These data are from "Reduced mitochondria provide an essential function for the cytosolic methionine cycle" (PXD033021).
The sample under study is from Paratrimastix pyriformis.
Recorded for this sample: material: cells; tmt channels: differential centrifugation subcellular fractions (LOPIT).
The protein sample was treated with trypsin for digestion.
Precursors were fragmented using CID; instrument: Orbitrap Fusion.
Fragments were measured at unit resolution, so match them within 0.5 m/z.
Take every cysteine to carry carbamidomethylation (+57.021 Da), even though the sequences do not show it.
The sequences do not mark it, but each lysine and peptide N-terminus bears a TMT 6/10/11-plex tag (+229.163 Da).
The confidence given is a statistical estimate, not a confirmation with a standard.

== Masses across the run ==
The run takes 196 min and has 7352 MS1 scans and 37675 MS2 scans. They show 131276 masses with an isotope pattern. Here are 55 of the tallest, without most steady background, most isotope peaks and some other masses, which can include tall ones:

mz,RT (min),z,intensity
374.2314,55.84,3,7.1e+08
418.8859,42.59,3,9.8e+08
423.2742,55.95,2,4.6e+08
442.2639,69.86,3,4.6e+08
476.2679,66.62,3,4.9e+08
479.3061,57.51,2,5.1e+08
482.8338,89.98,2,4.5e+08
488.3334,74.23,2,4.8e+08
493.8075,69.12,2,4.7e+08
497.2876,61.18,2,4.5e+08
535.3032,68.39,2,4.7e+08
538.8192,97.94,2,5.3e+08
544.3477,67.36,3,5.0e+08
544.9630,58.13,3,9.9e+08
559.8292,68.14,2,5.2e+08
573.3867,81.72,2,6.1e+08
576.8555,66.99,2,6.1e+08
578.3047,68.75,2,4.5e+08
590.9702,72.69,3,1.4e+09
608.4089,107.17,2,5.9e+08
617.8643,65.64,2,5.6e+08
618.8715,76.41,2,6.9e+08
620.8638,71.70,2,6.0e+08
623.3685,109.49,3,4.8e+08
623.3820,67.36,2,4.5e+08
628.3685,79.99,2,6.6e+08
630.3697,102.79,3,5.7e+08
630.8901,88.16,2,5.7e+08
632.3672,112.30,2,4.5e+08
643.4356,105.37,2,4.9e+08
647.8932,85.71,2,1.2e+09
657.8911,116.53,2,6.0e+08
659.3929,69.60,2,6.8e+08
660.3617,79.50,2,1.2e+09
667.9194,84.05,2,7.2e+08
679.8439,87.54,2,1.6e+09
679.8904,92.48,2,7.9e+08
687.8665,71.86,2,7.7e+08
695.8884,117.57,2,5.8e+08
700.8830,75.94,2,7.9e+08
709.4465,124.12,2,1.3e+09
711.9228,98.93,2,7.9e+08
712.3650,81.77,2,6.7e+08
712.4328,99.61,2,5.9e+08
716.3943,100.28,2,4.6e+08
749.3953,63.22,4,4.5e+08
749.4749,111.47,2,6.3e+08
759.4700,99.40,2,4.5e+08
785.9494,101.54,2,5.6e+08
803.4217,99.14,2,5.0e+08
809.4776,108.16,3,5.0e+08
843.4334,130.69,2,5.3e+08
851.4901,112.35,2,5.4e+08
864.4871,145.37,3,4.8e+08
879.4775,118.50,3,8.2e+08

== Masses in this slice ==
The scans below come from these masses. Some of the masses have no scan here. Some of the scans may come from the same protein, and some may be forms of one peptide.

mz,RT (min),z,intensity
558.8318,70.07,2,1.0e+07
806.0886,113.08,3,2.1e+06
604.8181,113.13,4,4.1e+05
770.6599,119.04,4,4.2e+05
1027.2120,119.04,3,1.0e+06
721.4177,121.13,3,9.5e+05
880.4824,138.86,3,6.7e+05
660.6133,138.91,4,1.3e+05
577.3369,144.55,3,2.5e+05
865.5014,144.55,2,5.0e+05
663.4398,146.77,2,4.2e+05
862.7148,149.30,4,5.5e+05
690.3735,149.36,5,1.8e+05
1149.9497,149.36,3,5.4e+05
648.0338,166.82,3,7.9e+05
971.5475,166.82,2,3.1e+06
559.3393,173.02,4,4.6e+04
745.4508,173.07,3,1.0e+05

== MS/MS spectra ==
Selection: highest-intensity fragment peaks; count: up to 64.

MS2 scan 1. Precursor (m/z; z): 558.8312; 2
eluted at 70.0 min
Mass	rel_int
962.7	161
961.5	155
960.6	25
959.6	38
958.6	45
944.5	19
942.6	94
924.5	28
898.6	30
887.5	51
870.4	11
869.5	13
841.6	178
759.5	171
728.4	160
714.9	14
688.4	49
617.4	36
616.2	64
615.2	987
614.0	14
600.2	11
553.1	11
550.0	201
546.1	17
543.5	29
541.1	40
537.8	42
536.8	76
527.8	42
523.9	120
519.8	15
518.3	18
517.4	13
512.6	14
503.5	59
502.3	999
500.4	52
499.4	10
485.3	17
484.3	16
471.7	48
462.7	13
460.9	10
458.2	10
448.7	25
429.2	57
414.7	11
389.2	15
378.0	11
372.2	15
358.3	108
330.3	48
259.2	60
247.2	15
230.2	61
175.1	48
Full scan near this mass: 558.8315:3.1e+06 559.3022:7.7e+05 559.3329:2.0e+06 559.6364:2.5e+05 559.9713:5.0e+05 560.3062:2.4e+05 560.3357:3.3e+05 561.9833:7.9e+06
Peak labels:
y1 +R: 175.1
y3 +LT: 389.2
y4 +L: 502.3
y6 +AD: 688.4
y7 +A: 759.5
b1 +Q: 358.3
b2 +A: 429.2
b3 +A: 500.4
b4 +D: 615.2
b5 +L: 728.4
b6 +L: 841.6
b7 +T: 942.6
y2-NH3: 259.2
b7-H2O: 924.5
a1: 330.3
precursor-H2O++: 550.0
y4 isotope: 503.5
b4 isotope: 616.2
Sequence: QAADLLTR (confidence 99%)

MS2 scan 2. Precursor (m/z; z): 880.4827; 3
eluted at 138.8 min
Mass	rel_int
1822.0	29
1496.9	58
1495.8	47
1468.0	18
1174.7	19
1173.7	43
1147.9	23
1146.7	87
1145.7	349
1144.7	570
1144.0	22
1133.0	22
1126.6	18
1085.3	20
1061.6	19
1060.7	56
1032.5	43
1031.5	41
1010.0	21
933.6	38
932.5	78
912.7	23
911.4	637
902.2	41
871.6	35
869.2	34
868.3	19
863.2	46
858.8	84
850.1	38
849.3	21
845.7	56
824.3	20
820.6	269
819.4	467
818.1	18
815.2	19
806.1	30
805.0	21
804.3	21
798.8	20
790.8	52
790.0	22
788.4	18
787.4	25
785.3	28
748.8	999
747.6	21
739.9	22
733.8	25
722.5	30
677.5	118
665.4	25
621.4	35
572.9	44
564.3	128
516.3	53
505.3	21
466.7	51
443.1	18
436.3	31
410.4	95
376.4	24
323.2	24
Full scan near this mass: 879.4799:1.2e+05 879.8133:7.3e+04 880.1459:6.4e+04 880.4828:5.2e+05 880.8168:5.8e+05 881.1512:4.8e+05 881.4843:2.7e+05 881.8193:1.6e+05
Peak labels:
y1 +K: 376.4
y2 +E: 505.3
y3 +C: 665.4
y4 +G: 722.5
y5 +P: 819.4
y5++: 410.4
y6 +L: 932.5
y6++: 466.7
y7 +Q: 1060.7
y8 +L: 1173.7
y12: 1495.8
y12++: 748.8
y13++ +L: 805.0
y18++: 1085.3
b8: 1031.5
b9 +L: 1144.7
b10++ +P: 621.4
b16++: 911.4
b15-H2O++: 845.7
y5 isotope: 820.6
y6 isotope: 933.6
y7 isotope: 1061.6
b9 isotope: 1145.7
y8 isotope: 1174.7
Sequence: AIGNMSVELPPGALQLPGCEK (confidence 99%)

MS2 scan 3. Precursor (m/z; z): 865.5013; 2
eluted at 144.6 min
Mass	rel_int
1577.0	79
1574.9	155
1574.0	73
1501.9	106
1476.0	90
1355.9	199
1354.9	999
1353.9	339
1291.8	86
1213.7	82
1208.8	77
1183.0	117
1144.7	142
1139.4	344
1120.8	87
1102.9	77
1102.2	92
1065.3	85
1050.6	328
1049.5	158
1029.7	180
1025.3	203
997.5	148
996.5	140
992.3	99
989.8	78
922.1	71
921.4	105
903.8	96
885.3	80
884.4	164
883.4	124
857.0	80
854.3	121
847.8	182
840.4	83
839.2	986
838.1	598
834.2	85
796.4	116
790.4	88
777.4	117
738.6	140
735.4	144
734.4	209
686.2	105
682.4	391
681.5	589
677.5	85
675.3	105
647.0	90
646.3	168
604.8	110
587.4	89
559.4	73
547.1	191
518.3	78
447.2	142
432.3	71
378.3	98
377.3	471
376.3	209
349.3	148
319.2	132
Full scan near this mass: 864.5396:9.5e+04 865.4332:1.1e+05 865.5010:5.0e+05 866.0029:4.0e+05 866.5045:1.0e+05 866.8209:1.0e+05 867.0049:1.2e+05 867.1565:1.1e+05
Peak labels:
y1 +K: 376.3
y2 +A: 447.2
y3 +A: 518.3
y4 +Y: 681.5
y5 +D: 796.4
y6 +S: 883.4
y7 +L: 996.5
y10 +PLF: 1353.9
y10++: 677.5
b1 +F: 377.3
b3 +PL: 587.4
b4 +F: 734.4
b5 +L: 847.8
b7 +SD: 1049.5
b10 +YAA: 1354.9
a1: 349.3
a3: 559.4
b1 isotope: 378.3
b10 isotope: 1355.9
Sequence: FPLFLSDYAAK (confidence 99%)

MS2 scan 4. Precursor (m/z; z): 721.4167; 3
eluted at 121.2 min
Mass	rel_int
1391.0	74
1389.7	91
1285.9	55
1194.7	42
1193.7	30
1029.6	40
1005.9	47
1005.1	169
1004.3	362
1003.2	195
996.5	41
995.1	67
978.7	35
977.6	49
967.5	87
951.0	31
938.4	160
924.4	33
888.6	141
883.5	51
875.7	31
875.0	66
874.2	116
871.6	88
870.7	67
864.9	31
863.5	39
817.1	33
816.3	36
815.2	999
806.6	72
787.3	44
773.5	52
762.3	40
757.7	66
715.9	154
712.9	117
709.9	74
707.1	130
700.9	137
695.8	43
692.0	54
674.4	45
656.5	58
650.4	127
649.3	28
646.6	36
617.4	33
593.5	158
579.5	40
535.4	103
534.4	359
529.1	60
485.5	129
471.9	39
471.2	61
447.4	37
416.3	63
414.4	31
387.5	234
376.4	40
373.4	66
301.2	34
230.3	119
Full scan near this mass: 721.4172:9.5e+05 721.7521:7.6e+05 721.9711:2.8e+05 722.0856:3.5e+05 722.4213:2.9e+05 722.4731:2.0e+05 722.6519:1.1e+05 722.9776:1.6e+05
Peak labels:
y4: 534.4
y5 +D: 649.3
y7 +TI: 863.5
y8 +N: 977.6
y10 +SE: 1193.7
y12 +PV: 1389.7
y13++ +K: 874.2
b1 +W: 416.3
b2 +K: 773.5
b3 +P: 870.7
b4++ +V: 485.5
b6++ +SE: 593.5
b7++ +N: 650.4
b8++ +T: 700.9
b9++ +I: 757.7
b10++ +D: 815.2
b11++ +F: 888.6
b12++ +V: 938.4
b2++ or y3: 387.5
precursor-H2O+++: 715.9
y4 isotope: 535.4
y8 isotope: 978.7
Sequence: WKPVSENTIDFVLR (confidence 99%)

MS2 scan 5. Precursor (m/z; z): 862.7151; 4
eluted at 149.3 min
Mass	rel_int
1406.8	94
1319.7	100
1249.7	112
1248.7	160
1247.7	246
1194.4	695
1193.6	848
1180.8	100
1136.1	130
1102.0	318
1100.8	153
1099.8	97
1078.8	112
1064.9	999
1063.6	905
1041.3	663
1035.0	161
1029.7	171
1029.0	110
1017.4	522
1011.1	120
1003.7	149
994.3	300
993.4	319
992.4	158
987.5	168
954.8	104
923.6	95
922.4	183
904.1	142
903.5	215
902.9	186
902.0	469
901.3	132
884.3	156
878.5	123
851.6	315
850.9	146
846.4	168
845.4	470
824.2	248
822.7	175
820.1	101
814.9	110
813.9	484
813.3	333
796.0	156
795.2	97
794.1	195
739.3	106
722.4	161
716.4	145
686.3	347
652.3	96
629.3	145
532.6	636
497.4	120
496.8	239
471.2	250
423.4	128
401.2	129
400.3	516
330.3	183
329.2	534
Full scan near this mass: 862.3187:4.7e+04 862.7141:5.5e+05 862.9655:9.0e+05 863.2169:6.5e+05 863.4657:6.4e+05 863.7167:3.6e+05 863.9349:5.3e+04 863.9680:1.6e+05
Peak labels:
y3 +PGR: 329.2
y4 +A: 400.3
y5 +A: 471.2
y7 +SA: 629.3
y8 +G: 686.3
y18++: 824.2
y20++ +AS: 903.5
y26++: 1193.6
b6: 716.4
b7 +E: 845.4
b8 +F: 992.4
b9 +A: 1063.6
b11 +PS: 1247.7
b21++: 1099.8
y4 isotope: 401.2
b7 isotope: 846.4
b11 isotope: 1248.7
Sequence: SEGAAAEFAPSPVTVASPEVAAPALVLGSAAAPGR (confidence 90%)

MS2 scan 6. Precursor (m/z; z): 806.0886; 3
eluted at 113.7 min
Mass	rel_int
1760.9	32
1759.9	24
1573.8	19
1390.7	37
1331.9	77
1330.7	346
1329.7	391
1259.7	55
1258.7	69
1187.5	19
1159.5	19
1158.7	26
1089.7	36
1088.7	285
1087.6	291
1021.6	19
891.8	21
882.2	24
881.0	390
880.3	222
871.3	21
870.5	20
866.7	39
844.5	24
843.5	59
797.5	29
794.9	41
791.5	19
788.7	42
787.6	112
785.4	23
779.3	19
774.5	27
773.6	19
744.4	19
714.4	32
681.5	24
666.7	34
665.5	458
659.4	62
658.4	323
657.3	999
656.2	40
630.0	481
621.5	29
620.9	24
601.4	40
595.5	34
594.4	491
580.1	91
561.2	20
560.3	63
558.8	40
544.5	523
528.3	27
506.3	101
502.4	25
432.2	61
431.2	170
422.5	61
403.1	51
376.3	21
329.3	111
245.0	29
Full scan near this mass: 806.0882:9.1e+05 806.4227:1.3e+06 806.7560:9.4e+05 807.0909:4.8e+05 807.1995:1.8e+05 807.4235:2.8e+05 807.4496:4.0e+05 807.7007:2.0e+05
Peak labels:
y1 +K: 376.3
y3 +PS: 560.3
y4 +P: 657.3
y4++: 329.3
y5 +W: 843.5
y5++: 422.5
y7 +PF: 1087.6
y7++: 544.5
y8 +A: 1158.7
y8++: 580.1
y14: 1760.9
y14++: 881.0
b3 +QAV: 528.3
b8++: 558.8
b9 +A: 1187.5
b9++: 594.4
b10 +A: 1258.7
b10++: 630.0
b11 +A: 1329.7
b11++: 665.5
b13 +PF: 1573.8
b13++: 787.6
b14 +W: 1759.9
b14++: 880.3
b10-H2O++: 620.9
y3 isotope: 561.2
y4 isotope: 658.4
y5 isotope: 844.5
y8 isotope: 1159.5
b10 isotope: 1259.7
b11 isotope: 1330.7
Sequence: QAVQDCANAAAPFWPPSK (confidence 99%)

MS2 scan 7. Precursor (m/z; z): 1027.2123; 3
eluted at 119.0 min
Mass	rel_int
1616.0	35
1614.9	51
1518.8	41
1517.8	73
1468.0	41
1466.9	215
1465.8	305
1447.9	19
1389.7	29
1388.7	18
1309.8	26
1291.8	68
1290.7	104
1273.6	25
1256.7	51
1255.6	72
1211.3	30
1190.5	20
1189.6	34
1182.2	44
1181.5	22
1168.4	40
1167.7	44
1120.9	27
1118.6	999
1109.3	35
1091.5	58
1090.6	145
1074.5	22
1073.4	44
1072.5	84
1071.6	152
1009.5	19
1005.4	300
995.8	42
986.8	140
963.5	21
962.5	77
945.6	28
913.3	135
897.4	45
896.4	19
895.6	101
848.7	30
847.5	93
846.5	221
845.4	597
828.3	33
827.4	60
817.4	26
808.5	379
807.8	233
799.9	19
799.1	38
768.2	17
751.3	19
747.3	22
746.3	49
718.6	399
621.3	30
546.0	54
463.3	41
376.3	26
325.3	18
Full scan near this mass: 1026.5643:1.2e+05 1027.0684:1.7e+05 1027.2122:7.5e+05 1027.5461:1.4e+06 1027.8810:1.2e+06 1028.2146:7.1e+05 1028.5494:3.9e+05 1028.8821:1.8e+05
Peak labels:
y1 +K: 376.3
y2 +S: 463.3
y4 +SA: 621.3
y5 +P: 718.6
y6 +E: 847.5
y7 +D: 962.5
y8 +Q: 1090.6
y8++: 546.0
y9 +V: 1189.6
y10 +T: 1290.7
y11 +V: 1389.7
y12 +Q: 1517.8
y13 +P: 1614.9
y13++: 807.8
y15++ +PI: 913.3
y17++ +PS: 1005.4
y19++ +PE: 1118.6
y20++ +V: 1167.7
y21++ +S: 1211.3
b6: 746.3
b7 +V: 845.4
b9 +PE: 1071.6
b11 +PS: 1255.6
b13 +PI: 1465.8
b16++ +PQV: 895.6
y7-NH3: 945.6
y13-H2O++: 799.1
b7-H2O: 827.4
b18-H2O++: 986.8
a7: 817.4
b6 isotope: 747.3
b7-H2O isotope: 828.3
b7 isotope: 846.5
y7 isotope: 963.5
b9 isotope: 1072.5
y8 isotope: 1091.5
y9 isotope: 1190.5
b11 isotope: 1256.7
y10 isotope: 1291.8
b13 isotope: 1466.9
y12 isotope: 1518.8
y13 isotope: 1616.0
Sequence: GSGDLSVPEPSPIPQVTVQDEPSASK (confidence 99%)

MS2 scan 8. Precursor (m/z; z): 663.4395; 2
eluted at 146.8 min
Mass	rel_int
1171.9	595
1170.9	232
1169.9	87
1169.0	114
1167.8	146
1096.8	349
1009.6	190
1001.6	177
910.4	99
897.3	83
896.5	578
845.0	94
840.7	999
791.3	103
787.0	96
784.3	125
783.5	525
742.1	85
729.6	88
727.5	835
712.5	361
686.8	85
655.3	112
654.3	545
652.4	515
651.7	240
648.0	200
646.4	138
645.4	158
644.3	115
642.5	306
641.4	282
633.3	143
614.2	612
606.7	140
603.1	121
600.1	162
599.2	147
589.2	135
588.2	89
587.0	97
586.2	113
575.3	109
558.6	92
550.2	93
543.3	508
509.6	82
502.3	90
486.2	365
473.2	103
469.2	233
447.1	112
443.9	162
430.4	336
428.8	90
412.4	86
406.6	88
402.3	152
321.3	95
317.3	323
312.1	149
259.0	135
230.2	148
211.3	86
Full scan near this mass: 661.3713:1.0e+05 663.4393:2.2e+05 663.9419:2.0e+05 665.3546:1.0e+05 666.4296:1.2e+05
Peak labels:
y4: 486.2
y5 +L: 599.2
y6 +L: 712.5
y7 +A: 783.5
y8 +L: 896.5
y9 +I: 1009.6
b1 +S: 317.3
b2 +I: 430.4
b3 +L: 543.3
b4 +A: 614.2
b5 +L: 727.5
b6 +L: 840.7
y2-NH3: 259.0
y4-NH3: 469.2
b2-H2O: 412.4
a2: 402.3
precursor-H2O++: 654.3
y7 isotope: 784.3
y8 isotope: 897.3
Sequence: SILALLPLTR (confidence 99%)

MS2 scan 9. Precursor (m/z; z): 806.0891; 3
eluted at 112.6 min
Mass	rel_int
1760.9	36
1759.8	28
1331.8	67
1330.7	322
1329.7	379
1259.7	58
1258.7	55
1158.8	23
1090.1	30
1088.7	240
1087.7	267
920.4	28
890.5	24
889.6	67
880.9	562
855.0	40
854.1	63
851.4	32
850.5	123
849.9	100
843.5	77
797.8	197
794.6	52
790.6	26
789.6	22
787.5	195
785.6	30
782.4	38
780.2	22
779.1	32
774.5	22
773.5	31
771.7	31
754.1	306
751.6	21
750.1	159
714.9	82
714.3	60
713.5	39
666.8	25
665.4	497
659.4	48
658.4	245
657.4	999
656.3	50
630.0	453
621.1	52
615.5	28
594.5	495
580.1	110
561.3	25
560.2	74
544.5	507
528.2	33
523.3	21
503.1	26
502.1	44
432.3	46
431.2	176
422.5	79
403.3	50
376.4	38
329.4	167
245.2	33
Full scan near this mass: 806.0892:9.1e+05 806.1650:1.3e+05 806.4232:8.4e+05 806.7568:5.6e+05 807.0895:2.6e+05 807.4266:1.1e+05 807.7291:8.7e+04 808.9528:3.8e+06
Same precursor as scan 6. Recurring here: scan 6's y4++, y5, y5++, y7, y7++, y8, y8++ and y14.
Peak labels:
y1 +K: 376.4
y3 +PS: 560.2
y4 +P: 657.4
y4++: 329.4
y5 +W: 843.5
y5++: 422.5
y7 +PF: 1087.7
y7++: 544.5
y8 +A: 1158.8
y8++: 580.1
y9++ +A: 615.5
y14: 1760.9
b3 +QAV: 528.2
b9++: 594.5
b10 +A: 1258.7
b10++: 630.0
b11 +A: 1329.7
b11++: 665.4
b13++ +PF: 787.5
b14 +W: 1759.8
y14++ or b14++: 880.9
y3 isotope: 561.3
y4 isotope: 658.4
b11 isotope: 1330.7
Sequence: QAVQDCANAAAPFWPPSK (confidence 99%)

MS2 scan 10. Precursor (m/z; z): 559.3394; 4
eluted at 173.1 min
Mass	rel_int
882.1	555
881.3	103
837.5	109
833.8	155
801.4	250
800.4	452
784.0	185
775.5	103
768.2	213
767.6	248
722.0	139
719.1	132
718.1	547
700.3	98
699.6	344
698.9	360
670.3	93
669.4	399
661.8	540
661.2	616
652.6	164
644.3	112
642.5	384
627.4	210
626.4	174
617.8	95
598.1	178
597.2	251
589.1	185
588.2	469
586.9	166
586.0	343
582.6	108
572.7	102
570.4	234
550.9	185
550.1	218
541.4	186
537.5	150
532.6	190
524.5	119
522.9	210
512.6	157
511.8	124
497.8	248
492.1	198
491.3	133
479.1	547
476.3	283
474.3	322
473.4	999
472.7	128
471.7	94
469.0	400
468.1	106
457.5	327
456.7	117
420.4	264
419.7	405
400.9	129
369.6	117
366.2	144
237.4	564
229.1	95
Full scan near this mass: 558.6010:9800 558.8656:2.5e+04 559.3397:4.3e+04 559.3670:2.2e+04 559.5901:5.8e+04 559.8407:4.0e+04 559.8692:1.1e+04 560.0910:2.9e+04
Peak labels:
y2 +PK: 473.4
y2++: 237.4
y3 +D: 588.2
y5++ +HI: 419.7
y9++: 661.2
y10++ +L: 718.1
y10+++: 479.1
b3 +QLV: 570.4
b4 +V: 669.4
b5 +M: 800.4
b8++ +LQE: 586.0
b9++ +L: 642.5
b10++ +L: 698.9
b11++ +H: 767.6
y2 isotope: 474.3
y3 isotope: 589.1
b4 isotope: 670.3
b5 isotope: 801.4
Sequence: QLVVMLQELLHIDPK (confidence 99%)

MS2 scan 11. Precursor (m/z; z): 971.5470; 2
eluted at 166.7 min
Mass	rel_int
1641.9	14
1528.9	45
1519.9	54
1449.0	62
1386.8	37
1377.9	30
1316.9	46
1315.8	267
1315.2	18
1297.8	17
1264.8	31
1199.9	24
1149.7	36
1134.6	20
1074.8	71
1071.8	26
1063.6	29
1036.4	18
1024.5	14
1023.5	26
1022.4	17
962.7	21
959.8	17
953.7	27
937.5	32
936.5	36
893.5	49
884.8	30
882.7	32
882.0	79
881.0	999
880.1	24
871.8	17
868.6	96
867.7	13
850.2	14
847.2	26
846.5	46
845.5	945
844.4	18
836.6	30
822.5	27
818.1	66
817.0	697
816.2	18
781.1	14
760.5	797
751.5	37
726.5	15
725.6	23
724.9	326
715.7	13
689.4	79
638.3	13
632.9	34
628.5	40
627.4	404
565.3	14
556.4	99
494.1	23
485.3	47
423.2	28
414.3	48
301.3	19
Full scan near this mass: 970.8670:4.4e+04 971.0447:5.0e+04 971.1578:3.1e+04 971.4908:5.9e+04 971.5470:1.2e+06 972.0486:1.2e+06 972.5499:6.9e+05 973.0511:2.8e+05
Peak labels:
y4: 423.2
y6 +AA: 565.3
y11: 1074.8
y14 +PGS: 1315.8
y15 +A: 1386.8
y17 +AA: 1528.9
b1 +A: 301.3
b2 +L: 414.3
b3 +A: 485.3
b4 +A: 556.4
b5 +A: 627.4
b6 +P: 724.9
b8 +GS: 868.6
b11 +PAL: 1149.7
b12 +D: 1264.8
b13 +L: 1377.9
b14 +A: 1449.0
b15 +A: 1519.9
precursor-H2O++: 962.7
b5 isotope: 628.5
y14 isotope: 1316.9
Sequence: ALAAAPGSPALDLAALGAY (confidence 99%)

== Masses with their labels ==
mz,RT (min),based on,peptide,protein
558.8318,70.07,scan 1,QAADLLTR,Narbonolide/10-deoxymethynolide synthase PikA1 (A0ABQ8U9J5)
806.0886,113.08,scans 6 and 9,QAVQDCANAAAPFWPPSK,Narbonolide/10-deoxymethynolide synthase PikA1 (A0ABQ8U9J5)
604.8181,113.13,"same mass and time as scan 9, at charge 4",QAVQDCANAAAPFWPPSK,Narbonolide/10-deoxymethynolide synthase PikA1 (A0ABQ8U9J5)
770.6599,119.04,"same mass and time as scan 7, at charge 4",GSGDLSVPEPSPIPQVTVQDEPSASK,Major facilitator superfamily (MFS) profile domain-containing protein (A0ABQ8UDY6)
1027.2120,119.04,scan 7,GSGDLSVPEPSPIPQVTVQDEPSASK,Major facilitator superfamily (MFS) profile domain-containing protein (A0ABQ8UDY6)
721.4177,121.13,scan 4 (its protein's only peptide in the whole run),WKPVSENTIDFVLR,Meiotic recombination protein DMC1 (A0ABQ8USD2) (rests on one peptide)
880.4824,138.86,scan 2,AIGNMSVELPPGALQLPGCEK,Narbonolide/10-deoxymethynolide synthase PikA1 (A0ABQ8U9J5)
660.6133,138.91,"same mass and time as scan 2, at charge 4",AIGNMSVELPPGALQLPGCEK,Narbonolide/10-deoxymethynolide synthase PikA1 (A0ABQ8U9J5)
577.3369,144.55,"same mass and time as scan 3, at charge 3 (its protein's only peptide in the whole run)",FPLFLSDYAAK,Taxilin beta (A0ABQ8U1V0) (rests on one peptide)
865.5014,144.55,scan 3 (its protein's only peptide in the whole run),FPLFLSDYAAK,Taxilin beta (A0ABQ8U1V0) (rests on one peptide)
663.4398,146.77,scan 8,SILALLPLTR,Narbonolide/10-deoxymethynolide synthase PikA1 (A0ABQ8U9J5)
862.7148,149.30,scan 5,SEGAAAEFAPSPVTVASPEVAAPALVLGSAAAPGR,Major facilitator superfamily (MFS) profile domain-containing protein (A0ABQ8UDY6)
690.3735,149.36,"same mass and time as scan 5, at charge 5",SEGAAAEFAPSPVTVASPEVAAPALVLGSAAAPGR,Major facilitator superfamily (MFS) profile domain-containing protein (A0ABQ8UDY6)
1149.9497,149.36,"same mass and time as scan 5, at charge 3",SEGAAAEFAPSPVTVASPEVAAPALVLGSAAAPGR,Major facilitator superfamily (MFS) profile domain-containing protein (A0ABQ8UDY6)
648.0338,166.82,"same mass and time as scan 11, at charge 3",ALAAAPGSPALDLAALGAY,Narbonolide/10-deoxymethynolide synthase PikA1 (A0ABQ8U9J5)
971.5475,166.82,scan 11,ALAAAPGSPALDLAALGAY,Narbonolide/10-deoxymethynolide synthase PikA1 (A0ABQ8U9J5)
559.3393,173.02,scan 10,QLVVMLQELLHIDPK,Narbonolide/10-deoxymethynolide synthase PikA1 (A0ABQ8U9J5)
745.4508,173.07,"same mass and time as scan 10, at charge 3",QLVVMLQELLHIDPK,Narbonolide/10-deoxymethynolide synthase PikA1 (A0ABQ8U9J5)

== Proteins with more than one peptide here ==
- Scans 1, 2, 6, 8, 9, 10 and 11: 6 peptides of Narbonolide/10-deoxymethynolide synthase PikA1 (PAPYR_8948, A0ABQ8U9J5). These scans cover residues 270-279, 341-359, 383-390, 452-469, 745-765 and 907-921 of its 17079 residues.
- Scans 5 and 7: 2 peptides of Major facilitator superfamily (MFS) profile domain-containing protein (PAPYR_9444, A0ABQ8UDY6). These scans cover residues 2-27 and 291-325 of its 796 residues.